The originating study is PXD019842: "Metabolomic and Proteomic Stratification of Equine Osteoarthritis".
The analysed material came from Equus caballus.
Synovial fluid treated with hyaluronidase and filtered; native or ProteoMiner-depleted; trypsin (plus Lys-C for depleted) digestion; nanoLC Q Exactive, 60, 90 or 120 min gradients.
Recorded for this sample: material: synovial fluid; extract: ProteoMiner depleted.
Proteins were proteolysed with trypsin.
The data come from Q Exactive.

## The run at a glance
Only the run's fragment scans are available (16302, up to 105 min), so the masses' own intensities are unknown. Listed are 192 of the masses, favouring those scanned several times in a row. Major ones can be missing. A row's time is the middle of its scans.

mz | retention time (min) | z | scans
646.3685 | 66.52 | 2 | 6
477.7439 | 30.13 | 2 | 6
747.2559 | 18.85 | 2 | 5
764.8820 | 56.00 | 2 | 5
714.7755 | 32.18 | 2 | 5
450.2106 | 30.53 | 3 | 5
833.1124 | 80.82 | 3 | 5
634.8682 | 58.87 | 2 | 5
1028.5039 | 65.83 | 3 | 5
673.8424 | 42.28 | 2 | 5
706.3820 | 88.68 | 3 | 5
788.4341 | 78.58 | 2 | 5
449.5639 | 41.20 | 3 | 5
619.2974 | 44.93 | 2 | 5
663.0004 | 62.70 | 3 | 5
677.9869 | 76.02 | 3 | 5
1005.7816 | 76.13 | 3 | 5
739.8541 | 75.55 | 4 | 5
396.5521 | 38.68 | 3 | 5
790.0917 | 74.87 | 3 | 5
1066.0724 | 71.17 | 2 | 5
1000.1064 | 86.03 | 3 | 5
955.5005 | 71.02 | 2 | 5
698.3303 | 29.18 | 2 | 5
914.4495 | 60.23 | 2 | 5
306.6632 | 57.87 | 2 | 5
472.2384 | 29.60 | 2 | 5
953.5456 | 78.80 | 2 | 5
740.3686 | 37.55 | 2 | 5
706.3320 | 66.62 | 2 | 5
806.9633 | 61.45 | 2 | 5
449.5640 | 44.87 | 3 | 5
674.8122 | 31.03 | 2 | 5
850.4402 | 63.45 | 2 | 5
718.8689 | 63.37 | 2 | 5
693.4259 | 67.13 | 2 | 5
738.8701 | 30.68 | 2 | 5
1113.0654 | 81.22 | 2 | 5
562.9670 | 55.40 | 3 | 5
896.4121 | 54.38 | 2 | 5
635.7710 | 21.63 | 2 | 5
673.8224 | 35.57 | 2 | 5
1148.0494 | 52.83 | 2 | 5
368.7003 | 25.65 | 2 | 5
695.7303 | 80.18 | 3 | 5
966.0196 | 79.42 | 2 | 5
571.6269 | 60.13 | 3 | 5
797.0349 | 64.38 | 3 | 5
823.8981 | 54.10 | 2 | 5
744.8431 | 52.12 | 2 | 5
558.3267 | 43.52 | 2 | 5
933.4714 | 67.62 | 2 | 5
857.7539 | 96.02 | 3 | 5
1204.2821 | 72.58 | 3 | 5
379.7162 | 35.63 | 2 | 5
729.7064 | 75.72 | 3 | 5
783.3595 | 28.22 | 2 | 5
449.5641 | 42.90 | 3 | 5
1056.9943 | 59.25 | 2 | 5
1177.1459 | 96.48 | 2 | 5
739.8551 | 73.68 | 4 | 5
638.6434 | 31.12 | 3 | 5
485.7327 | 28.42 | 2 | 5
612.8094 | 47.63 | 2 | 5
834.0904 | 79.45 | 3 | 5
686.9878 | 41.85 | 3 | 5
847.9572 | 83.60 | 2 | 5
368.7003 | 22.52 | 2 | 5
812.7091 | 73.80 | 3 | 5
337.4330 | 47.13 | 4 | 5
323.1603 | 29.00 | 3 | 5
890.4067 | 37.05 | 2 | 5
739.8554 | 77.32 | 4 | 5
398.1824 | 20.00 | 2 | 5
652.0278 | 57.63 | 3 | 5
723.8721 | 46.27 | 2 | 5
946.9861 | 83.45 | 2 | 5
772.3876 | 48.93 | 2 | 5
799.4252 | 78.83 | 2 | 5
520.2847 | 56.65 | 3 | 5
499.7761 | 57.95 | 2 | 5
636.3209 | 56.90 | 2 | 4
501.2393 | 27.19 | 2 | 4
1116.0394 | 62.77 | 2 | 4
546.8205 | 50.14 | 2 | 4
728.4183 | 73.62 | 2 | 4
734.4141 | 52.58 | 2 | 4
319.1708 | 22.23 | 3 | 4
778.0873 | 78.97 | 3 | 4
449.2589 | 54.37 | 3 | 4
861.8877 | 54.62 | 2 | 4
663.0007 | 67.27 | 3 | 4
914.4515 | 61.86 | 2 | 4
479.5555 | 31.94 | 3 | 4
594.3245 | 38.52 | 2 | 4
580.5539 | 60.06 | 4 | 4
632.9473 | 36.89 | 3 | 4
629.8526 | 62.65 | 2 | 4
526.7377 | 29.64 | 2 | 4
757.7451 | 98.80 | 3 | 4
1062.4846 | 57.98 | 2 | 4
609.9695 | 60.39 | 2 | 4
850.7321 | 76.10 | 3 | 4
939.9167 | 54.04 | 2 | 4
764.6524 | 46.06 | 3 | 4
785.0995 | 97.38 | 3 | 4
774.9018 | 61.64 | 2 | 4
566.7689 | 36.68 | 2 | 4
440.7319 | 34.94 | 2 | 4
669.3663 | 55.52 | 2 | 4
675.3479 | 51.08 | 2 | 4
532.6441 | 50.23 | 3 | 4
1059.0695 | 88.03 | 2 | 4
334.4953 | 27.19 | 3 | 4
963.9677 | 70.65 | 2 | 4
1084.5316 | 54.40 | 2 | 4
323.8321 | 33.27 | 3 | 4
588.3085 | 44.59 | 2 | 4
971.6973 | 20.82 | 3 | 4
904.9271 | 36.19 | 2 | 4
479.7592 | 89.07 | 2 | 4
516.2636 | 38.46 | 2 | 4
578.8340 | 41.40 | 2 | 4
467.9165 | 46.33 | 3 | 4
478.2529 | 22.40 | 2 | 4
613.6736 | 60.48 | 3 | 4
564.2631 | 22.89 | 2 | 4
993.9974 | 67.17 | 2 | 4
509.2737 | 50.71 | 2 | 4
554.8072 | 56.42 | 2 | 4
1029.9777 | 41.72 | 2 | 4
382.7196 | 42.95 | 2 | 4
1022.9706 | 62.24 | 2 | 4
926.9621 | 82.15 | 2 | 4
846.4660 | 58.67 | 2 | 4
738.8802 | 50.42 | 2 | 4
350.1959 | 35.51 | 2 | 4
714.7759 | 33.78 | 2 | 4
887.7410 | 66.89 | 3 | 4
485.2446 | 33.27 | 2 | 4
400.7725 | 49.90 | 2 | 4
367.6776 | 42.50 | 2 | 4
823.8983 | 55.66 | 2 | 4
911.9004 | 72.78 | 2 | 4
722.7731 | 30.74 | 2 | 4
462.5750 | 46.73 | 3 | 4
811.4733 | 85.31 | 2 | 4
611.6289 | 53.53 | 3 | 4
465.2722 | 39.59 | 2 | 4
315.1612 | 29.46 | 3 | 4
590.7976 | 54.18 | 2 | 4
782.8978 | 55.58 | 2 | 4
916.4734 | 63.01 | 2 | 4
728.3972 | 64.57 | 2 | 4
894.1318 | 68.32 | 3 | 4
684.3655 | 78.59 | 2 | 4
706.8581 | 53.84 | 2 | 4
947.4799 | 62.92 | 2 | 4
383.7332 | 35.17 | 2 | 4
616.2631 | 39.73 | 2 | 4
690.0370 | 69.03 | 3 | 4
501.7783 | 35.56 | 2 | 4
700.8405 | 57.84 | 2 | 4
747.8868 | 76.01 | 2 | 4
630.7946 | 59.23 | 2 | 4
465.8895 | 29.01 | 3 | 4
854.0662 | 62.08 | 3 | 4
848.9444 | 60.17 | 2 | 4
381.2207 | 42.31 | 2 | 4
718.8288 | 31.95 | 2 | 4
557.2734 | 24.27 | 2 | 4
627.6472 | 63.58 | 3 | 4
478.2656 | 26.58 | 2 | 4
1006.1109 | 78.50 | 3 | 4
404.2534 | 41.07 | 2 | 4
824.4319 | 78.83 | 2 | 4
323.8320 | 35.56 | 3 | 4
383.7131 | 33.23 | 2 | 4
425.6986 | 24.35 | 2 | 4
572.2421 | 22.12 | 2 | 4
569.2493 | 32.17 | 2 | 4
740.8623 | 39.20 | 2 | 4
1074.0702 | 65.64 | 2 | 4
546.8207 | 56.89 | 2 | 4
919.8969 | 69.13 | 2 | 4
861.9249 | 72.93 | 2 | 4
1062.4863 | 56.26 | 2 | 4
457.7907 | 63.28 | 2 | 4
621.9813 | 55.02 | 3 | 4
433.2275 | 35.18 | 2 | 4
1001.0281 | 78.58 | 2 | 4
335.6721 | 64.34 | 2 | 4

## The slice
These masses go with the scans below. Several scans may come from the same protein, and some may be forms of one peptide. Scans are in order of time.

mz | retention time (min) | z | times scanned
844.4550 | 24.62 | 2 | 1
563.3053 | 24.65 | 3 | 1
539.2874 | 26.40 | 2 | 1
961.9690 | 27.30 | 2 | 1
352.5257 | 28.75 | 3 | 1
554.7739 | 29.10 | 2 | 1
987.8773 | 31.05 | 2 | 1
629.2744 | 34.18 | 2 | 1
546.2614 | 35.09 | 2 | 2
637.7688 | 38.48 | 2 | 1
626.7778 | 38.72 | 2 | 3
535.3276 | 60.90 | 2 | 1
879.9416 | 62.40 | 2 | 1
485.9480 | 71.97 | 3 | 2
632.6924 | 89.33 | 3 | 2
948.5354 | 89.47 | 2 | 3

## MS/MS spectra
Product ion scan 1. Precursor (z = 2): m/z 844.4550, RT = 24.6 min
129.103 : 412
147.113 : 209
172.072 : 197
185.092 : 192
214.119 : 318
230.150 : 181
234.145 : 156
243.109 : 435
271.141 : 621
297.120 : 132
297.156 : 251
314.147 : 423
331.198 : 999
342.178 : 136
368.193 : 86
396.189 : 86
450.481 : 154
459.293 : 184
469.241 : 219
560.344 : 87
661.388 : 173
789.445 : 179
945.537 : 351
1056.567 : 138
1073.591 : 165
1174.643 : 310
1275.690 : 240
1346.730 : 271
Ions assigned: y1 = 147.113, y2 = 234.145, y3 = 331.198, y4 = 459.293, y5 = 560.344, y6 = 661.388, y7 = 789.445, y9 = 945.537, y10 = 1073.591, y11 = 1174.643, y12 = 1275.690, y13 = 1346.730, b2 = 214.119, b3 = 271.141, b4 = 342.178, y1-18 = 129.103, y10-17 = 1056.567, b5-17 = 396.189, internal NG = 172.072, internal PS = 185.092, internal TK = 230.150, internal NGA = 243.109, internal NGAA = 314.147
Best candidate: VNGAATTQGVQTTKPSK (99%)

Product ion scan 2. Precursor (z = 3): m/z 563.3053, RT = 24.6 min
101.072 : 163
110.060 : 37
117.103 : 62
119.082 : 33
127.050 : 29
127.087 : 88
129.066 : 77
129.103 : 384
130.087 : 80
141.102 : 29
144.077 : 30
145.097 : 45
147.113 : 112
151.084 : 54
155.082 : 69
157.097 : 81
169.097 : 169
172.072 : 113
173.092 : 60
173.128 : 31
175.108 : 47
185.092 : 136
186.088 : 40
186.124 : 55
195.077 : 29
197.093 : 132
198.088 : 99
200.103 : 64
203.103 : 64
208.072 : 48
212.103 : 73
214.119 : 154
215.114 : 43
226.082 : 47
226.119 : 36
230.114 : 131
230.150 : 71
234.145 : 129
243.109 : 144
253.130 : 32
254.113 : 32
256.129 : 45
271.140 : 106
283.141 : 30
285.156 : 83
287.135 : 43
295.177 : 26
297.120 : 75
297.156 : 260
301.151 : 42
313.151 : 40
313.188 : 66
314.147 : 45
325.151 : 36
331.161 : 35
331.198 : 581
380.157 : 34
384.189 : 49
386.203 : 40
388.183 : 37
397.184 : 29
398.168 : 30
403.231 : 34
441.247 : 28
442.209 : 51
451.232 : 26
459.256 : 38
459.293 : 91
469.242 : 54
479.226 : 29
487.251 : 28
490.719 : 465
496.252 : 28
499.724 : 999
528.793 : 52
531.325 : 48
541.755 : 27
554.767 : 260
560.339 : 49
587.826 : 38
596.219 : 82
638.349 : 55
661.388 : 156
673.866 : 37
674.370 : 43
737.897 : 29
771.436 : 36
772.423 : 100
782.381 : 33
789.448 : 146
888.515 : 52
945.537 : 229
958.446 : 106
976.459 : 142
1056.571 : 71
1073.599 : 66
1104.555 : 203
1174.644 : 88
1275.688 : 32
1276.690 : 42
Same neutral mass as scan 1, at another charge and at about the same time. The peaks in common include that scan's y4, y5, y6, y7, y9, y10, y11 and y12.
Ions assigned: y1 = 147.113, y2 = 234.145, y3 = 331.198, y4 = 459.293, y4^2 = 230.150, y5 = 560.339, y6 = 661.388, y7 = 789.448, y8 = 888.515, y9 = 945.537, y10 = 1073.599, y11 = 1174.644, y11^2 = 587.826, y12 = 1275.688, y12^2 = 638.349, y13^2 = 673.866, y15^2 = 737.897, b2 = 214.119, b3 = 271.140, y1-18 = 129.103, y1-17 = 130.087, y3-18 = 313.188, y3-18^2 = 157.097, y7-18 = 771.436, y7-17 = 772.423, y10-17 = 1056.571, y10-17^2 = 528.793, b2-17 = 197.093, b3-18 = 253.130, b3-17 = 254.113, b4-17 = 325.151, b6-18 = 496.252, b9-18 = 782.381, a2 = 186.124, internal GAA = 200.103, internal NGA = 243.109, internal QGV = 285.156, internal TQG = 287.135, internal GAAT = 301.151, internal TTQ-18 = 313.151, internal NGAA = 314.147, internal TTQ = 331.161, internal TQGV = 386.203, internal TTQG = 388.183, internal QTTK = 459.256, immonium Q = 101.072, y13^2+i = 674.370, y12+i = 1276.690
Best candidate: VNGAATTQGVQTTKPSK (99%)

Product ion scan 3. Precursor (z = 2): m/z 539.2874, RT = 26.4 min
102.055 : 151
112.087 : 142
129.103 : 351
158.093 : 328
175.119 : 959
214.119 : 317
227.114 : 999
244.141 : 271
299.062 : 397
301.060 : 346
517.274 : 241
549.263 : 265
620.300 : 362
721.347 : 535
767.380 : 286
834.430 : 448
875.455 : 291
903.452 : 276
Ions assigned: y1 = 175.119, y5 = 549.263, y6 = 620.300, y7 = 721.347, y8 = 834.430, b2 = 244.141, b9 = 903.452, y1-17 = 158.093, b2-17 = 227.114, a9 = 875.455, immonium E = 102.055, immonium R-17 = 112.087
Best candidate: SRITAGTSER (99%)

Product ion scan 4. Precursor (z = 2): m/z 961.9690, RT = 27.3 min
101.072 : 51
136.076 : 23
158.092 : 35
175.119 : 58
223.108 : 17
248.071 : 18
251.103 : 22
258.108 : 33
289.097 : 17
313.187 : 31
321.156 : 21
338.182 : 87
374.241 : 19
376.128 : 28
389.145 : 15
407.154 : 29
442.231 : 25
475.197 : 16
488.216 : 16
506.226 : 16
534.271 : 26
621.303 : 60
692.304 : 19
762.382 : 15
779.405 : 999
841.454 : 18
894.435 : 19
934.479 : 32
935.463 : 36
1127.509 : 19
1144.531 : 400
Ions assigned: y7 = 779.405, y8 = 894.435, b10 = 1144.531, y2-18 = 258.108, y7-17 = 762.382, b10-17 = 1127.509, a1 = 101.072
Best candidate: QKPDGVFQEDGPVIHQE (45%)

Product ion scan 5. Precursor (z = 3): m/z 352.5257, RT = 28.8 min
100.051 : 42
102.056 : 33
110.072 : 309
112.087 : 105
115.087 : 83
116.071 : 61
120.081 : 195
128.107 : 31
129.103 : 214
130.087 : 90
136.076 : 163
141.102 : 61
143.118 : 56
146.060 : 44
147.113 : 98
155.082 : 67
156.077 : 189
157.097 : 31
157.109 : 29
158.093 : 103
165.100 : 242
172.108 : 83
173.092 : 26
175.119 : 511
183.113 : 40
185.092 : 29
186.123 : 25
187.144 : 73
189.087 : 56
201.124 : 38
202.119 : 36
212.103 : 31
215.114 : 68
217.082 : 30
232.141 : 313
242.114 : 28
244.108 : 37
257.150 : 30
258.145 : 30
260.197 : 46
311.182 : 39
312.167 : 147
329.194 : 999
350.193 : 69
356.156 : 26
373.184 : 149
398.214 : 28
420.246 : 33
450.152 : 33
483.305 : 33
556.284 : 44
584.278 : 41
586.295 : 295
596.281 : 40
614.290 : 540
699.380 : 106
Ions assigned: y1 = 175.119, y2 = 232.141, y3 = 329.194, y3^2 = 165.100, y8^2 = 420.246, b2 = 217.082, b3 = 373.184, b6 = 614.290, y1-18 = 157.109, y1-17 = 158.093, y2-17 = 215.114, y3-18 = 311.182, y3-17 = 312.167, b3-17 = 356.156, b6-18 = 596.281, a2 = 189.087, a6 = 586.295, internal PG = 155.082, internal PS-28 = 157.097, internal PS = 185.092, internal PSG = 242.114, internal SGI = 258.145, internal RPSG = 398.214, immonium E = 102.056, immonium R-17 = 112.087
Best candidate: SERPSGIPGR (99%)

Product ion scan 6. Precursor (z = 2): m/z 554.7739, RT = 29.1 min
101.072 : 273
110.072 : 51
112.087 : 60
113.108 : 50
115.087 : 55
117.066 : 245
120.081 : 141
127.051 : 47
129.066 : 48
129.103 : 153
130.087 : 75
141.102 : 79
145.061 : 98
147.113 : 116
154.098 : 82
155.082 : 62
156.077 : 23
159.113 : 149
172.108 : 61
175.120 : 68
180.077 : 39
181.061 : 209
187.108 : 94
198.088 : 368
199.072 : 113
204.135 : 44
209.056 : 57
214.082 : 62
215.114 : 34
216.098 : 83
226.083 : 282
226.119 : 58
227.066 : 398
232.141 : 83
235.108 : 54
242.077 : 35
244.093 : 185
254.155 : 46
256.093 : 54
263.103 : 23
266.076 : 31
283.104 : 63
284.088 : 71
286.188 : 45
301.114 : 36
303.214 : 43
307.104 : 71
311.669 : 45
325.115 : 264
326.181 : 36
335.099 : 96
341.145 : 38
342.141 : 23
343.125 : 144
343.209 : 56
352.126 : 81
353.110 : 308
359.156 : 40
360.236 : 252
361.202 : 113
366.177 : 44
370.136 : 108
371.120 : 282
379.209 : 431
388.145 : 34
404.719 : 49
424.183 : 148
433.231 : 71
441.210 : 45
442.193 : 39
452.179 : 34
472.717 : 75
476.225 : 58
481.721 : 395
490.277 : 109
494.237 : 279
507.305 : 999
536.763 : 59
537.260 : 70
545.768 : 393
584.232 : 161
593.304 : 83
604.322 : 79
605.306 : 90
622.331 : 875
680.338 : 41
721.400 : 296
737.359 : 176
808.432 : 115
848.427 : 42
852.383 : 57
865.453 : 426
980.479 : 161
Ions assigned: y1 = 147.113, y2 = 303.214, y3 = 360.236, y4 = 507.305, y5 = 622.331, y5^2 = 311.669, y6 = 721.400, y6^2 = 361.202, y7 = 808.432, y7^2 = 404.719, y8 = 865.453, y8^2 = 433.231, y9 = 980.479, b2 = 244.093, b3 = 301.114, b4 = 388.145, b9^2 = 481.721, y1-18 = 129.103, y1-17 = 130.087, y2-17 = 286.188, y3-17 = 343.209, y4-17 = 490.277, y5-18 = 604.322, y5-17 = 605.306, y8-17 = 848.427, b2-18 = 226.083, b2-17 = 227.066, b3-18 = 283.104, b3-17 = 284.088, b4-18 = 370.136, b4-17 = 371.120, b6-18 = 584.232, b9-18^2 = 472.717, a1 = 101.072, a2 = 216.098, p-18^2 = 545.768, internal GS-28 = 117.066, internal GS-18 = 127.051, internal GS = 145.061, internal SV-28 = 159.113, internal SV = 187.108, internal DF-28 = 235.108, internal DF = 263.103, internal DGSV = 359.156, internal DFGR = 476.225, immonium R-17 = 112.087, immonium F = 120.081
Best candidate: QDGSVDFGRK (99%)

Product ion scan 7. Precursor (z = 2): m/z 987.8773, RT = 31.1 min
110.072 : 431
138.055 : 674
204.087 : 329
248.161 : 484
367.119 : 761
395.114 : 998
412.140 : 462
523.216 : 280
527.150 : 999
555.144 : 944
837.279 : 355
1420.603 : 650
Ions assigned: y2 = 248.161, y4 = 523.216, y13 = 1420.603, b4 = 395.114, b5 = 555.144, b8 = 837.279, a4 = 367.119, a5 = 527.150, internal GGHC[+57.0215] = 412.140, immonium H = 110.072
Best candidate: C[+39.9949]GGHC[+57.0215]PGQAQESEAC[+57.0215]DTK (35%)

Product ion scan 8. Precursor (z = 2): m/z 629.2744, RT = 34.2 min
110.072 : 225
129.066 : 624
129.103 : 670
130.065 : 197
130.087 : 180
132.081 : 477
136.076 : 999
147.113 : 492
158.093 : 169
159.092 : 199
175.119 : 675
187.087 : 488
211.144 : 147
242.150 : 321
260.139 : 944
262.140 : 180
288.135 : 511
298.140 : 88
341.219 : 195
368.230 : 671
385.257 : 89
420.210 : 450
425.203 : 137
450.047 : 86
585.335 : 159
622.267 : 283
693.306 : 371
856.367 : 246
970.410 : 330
Ions assigned: y1 = 147.113, y4 = 420.210, y6 = 622.267, y7 = 693.306, y8 = 856.367, y9 = 970.410, b2 = 288.135, y1-18 = 129.103, y1-17 = 130.087, a2 = 260.139, immonium Y = 136.076, immonium W = 159.092
Best candidate: TWNYASDSGEK (99%)

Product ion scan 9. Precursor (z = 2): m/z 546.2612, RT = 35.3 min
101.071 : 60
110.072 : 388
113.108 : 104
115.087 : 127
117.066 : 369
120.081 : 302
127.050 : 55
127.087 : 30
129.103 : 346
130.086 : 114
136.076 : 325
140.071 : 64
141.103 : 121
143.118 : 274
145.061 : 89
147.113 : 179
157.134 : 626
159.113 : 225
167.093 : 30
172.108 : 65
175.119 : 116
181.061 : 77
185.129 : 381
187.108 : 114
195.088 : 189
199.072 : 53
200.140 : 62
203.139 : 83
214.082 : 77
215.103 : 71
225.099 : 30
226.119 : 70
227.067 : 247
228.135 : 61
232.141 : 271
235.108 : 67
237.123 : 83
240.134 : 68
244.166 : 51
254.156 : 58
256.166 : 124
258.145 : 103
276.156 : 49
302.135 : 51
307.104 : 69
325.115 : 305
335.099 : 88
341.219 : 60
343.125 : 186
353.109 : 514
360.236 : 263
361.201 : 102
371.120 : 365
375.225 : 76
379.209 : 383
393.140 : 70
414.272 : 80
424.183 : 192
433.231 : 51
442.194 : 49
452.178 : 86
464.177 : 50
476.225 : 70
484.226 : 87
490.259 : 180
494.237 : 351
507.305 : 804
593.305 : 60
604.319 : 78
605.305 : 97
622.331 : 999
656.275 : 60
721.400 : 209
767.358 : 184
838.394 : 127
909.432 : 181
Compared with scan 6, this peptide measures about 17.03 Da lighter. Shared peaks include that scan's y1, y3, y4, y5, y6, y6^2 and y8^2. Shifted by that mass: scan 6's b2 to 227.067, b4 to 371.120.
Ions assigned: y1 = 147.113, y3 = 360.236, y4 = 507.305, y5 = 622.331, y6 = 721.400, y6^2 = 361.201, y8^2 = 433.231, b2 = 227.067, b4 = 371.120, y1-18 = 129.103, y1-17 = 130.086, y5-18 = 604.319, y5-17 = 605.305, b4-18 = 353.109, b5-18 = 452.178, a2 = 199.072, a4 = 343.125, internal SVD = 302.135, internal DFGR = 476.225, immonium Q = 101.071, immonium F = 120.081
Best candidate: [-17.0265]-QDGSVDFGRK (99%)

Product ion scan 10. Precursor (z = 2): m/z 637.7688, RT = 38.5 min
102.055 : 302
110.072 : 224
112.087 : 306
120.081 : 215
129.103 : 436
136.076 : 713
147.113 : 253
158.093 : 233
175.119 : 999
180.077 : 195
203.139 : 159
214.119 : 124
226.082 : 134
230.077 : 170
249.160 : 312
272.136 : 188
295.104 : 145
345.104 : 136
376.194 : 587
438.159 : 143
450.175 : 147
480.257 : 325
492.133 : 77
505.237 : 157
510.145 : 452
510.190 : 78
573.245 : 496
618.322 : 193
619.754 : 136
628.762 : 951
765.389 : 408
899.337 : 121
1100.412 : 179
Ions assigned: y1 = 175.119, y3 = 376.194, y4 = 505.237, y5 = 618.322, y6 = 765.389, b4 = 510.145, b7 = 899.337, b9 = 1100.412, y1-17 = 158.093, y2-17 = 272.136, b4-18 = 492.133, p-18^2 = 628.762, immonium E = 102.055, immonium R-17 = 112.087, immonium F = 120.081
Best candidate: ENEDFLESNR with a sodium ion in place of a proton (+21.982 Da) (unlocalised) (90%)

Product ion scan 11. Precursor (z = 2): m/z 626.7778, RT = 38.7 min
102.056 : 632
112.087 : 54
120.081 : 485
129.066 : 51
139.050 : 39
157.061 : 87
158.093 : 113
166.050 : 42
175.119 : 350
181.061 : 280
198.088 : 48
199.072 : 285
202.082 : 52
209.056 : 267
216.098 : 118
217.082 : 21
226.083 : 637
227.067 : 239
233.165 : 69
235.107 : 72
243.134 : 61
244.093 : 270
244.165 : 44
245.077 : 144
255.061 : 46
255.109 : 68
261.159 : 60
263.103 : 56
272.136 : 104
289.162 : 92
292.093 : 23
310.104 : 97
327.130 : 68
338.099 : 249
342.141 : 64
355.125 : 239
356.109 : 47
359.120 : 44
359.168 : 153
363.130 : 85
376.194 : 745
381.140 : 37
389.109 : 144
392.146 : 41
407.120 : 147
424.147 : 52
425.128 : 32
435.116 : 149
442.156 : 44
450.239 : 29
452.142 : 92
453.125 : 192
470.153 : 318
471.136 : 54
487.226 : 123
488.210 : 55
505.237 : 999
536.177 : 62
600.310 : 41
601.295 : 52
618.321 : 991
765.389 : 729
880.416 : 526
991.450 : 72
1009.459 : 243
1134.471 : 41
Against scan 10, the neutral mass is about 21.98 Da lighter. Recurring here: scan 10's y1, y3, y4, y5 and y6.
Ions assigned: y1 = 175.119, y2 = 289.162, y3 = 376.194, y4 = 505.237, y5 = 618.321, y6 = 765.389, y7 = 880.416, y8 = 1009.459, b2 = 244.093, y1-17 = 158.093, y2-17 = 272.136, y3-17 = 359.168, y4-18 = 487.226, y4-17 = 488.210, y5-18 = 600.310, y5-17 = 601.295, y8-18 = 991.450, b2-18 = 226.083, b2-17 = 227.067, b3-18 = 355.125, b3-17 = 356.109, b4-18 = 470.153, b4-17 = 471.136, a1 = 102.056, a2 = 216.098, internal ES-18 = 199.072, internal SN = 202.082, internal ES = 217.082, internal FL-28 = 233.165, internal DF-28 = 235.107, internal LE = 243.134, internal ED = 245.077, internal FL = 261.159, internal DF = 263.103, internal NED = 359.120, internal EDF = 392.146, immonium R-17 = 112.087, immonium F = 120.081
Best candidate: ENEDFLESNR (99%)

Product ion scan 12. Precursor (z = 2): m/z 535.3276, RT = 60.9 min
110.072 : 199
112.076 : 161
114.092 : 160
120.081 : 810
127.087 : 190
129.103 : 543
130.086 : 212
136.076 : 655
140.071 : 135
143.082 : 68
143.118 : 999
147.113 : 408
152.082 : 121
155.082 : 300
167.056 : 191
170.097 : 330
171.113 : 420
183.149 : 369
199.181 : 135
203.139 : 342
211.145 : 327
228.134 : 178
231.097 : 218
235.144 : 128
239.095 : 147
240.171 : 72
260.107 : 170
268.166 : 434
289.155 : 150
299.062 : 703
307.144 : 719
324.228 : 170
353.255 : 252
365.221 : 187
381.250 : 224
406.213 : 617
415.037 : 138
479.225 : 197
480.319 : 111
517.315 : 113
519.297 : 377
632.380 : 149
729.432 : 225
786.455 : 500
Ions assigned: y1 = 147.113, y2 = 307.144, y3 = 406.213, y4 = 519.297, y5 = 632.380, y6 = 729.432, y6^2 = 365.221, y7 = 786.455, b2 = 171.113, y1-18 = 129.103, y1-17 = 130.086, a2 = 143.118, internal IGP = 268.166, internal PLI = 324.228, internal LIGP = 381.250
Best candidate: GLIGPLIVC[+57.0215]K (95%)

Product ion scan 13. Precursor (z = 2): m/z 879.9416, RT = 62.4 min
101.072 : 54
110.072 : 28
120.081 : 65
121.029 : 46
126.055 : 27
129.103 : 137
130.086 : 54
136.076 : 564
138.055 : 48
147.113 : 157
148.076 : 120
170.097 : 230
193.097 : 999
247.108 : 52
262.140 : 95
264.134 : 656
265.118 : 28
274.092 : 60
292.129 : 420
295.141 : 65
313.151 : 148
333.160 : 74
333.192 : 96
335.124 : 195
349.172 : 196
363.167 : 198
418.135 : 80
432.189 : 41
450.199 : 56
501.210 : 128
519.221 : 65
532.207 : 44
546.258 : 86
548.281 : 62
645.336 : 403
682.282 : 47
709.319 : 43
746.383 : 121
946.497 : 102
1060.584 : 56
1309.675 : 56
Ions assigned: y1 = 147.113, y2 = 333.192, y4 = 548.281, y5 = 645.336, y6 = 746.383, y8 = 946.497, y11 = 1309.675, b2 = 292.129, b3 = 363.167, b4 = 450.199, y1-18 = 129.103, y1-17 = 130.086, b4-18 = 432.189, b5-18 = 519.221, b6-18 = 682.282, a1 = 193.097, a2 = 264.134, internal PSQ-18 = 295.141, internal PSQ = 313.151, immonium Q = 101.072, immonium Y = 136.076
Best candidate: [+57.0215]-YAASSYLSLTPSQWK (70%)

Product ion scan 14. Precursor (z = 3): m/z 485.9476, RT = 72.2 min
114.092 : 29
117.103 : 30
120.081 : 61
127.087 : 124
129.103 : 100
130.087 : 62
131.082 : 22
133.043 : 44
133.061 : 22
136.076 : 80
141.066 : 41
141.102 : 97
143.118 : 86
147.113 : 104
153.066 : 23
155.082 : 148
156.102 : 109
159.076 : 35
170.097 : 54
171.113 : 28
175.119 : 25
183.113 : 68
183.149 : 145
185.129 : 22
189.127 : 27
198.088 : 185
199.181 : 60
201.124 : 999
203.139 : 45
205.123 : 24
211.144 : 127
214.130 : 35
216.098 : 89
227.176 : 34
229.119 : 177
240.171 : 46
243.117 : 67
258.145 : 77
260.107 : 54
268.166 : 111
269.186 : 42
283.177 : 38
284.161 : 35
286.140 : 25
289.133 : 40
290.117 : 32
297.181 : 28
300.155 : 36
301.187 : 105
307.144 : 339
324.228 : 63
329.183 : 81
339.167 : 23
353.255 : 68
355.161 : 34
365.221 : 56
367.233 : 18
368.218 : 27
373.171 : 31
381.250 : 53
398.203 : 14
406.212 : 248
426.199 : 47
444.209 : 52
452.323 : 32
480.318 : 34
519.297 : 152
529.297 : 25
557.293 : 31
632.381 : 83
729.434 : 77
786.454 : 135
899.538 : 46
Against scan 12, the neutral mass is about 386.18 Da heavier. Recurring here: that scan's y1, y2, y3, y4, y5, y6, y6^2 and y7. Moved by the same mass: scan 12's b2 to 557.293 (b6 here).
Ions assigned: y1 = 147.113, y2 = 307.144, y3 = 406.212, y4 = 519.297, y5 = 632.381, y6 = 729.434, y6^2 = 365.221, y7 = 786.454, y8 = 899.538, b2 = 229.119, b3 = 300.155, b5 = 444.209, b6 = 557.293, y1-18 = 129.103, y1-17 = 130.087, y2-18 = 289.133, y2-17 = 290.117, b5-18 = 426.199, a2 = 201.124, a6 = 529.297, internal GP-28 = 127.087, internal AS-28 = 131.082, internal AS-18 = 141.066, internal GL-28 = 143.118, internal GP = 155.082, internal AS = 159.076, internal GL = 171.113, internal PL-28 = 183.149, internal IA = 185.129, internal ASG-18 = 198.088, internal LI-28 = 199.181, internal PL = 211.144, internal ASG = 216.098, internal LI = 227.176, internal SGL = 258.145, internal VC[+57.0215] = 260.107, internal IGP = 268.166, internal PLI = 324.228, internal IASG = 329.183, internal LIGP = 381.250, immonium C(cam) = 133.043
Best candidate: DIASGLIGPLIVC[+57.0215]K (99%)

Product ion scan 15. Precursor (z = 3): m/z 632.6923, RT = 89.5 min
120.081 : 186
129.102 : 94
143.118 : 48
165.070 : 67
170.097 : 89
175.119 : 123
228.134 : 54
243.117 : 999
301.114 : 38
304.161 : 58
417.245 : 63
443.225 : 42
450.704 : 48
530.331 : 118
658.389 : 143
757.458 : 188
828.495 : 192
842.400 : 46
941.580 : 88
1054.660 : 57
Ions assigned: y1 = 175.119, y2 = 304.161, y3 = 417.245, y4 = 530.331, y5 = 658.389, y6 = 757.458, y7 = 828.495, y8 = 941.580, y9 = 1054.660, b5 = 443.225, b9 = 842.400, internal NI = 228.134, internal NDA = 301.114
Best candidate: GGTNINDAVLLAVQLLER (99%)

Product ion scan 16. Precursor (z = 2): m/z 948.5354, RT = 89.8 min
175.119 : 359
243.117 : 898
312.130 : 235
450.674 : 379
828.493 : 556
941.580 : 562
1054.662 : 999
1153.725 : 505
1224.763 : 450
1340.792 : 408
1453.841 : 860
The same neutral mass as scan 15, in a different charge state and at about the same time. Recurring here: that scan's y1, y7, y8 and y9.
Ions assigned: y1 = 175.119, y7 = 828.493, y8 = 941.580, y9 = 1054.662, y10 = 1153.725, y11 = 1224.763, y13 = 1453.841, b4-18 = 312.130
Best candidate: GGTNINDAVLLAVQLLER (90%)

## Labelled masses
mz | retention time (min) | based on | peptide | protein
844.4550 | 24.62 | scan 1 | VNGAATTQGVQTTKPSK | IGL
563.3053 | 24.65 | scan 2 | VNGAATTQGVQTTKPSK | IGL
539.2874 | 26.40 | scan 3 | SRITAGTSER | ITIH4
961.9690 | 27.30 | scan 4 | QKPDGVFQEDGPVIHQE (only a guess) | Complement C3 (A0A9L0RG95), if the peptide is right
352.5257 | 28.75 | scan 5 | SERPSGIPGR | Ig-like domain-containing protein (A0A3Q2I2H1)
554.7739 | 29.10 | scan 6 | QDGSVDFGRK | FGB
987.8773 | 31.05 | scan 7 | C[+39.9949]GGHC[+57.0215]PGQAQESEAC[+57.0215]DTK (only a guess) | CFP, if the peptide is right
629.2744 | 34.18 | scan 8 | TWNYASDSGEK | Ceruloplasmin (F6PQ46)
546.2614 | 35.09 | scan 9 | [-17.0265]-QDGSVDFGRK | FGB
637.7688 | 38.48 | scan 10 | ENEDFLESNR with a sodium ion in place of a proton (+21.982 Da) (unlocalised) | Ceruloplasmin (F6PQ46)
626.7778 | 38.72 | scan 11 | ENEDFLESNR | Ceruloplasmin (F6PQ46)
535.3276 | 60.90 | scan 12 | GLIGPLIVC[+57.0215]K | Ceruloplasmin (F6PQ46)
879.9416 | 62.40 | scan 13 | [+57.0215]-YAASSYLSLTPSQWK (uncertain) | IGL, if the peptide is right
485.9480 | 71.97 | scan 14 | DIASGLIGPLIVC[+57.0215]K | Ceruloplasmin (F6PQ46)
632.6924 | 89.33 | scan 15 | GGTNINDAVLLAVQLLER | ITIH4
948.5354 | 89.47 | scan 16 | GGTNINDAVLLAVQLLER | ITIH4

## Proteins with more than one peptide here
- Scans 3, 15 and 16: 2 peptides of Inter-alpha-trypsin inhibitor heavy chain 4 (ITIH4, A0A3Q2H3F6). These scans cover residues 424-441 and 711-720 of its 984 residues.
- Scans 8, 10, 11, 12 and 14: 4 peptides of Ceruloplasmin (CP, F6PQ46). These scans cover residues 31-41, 187-200 and 248-257 of its 1066 residues.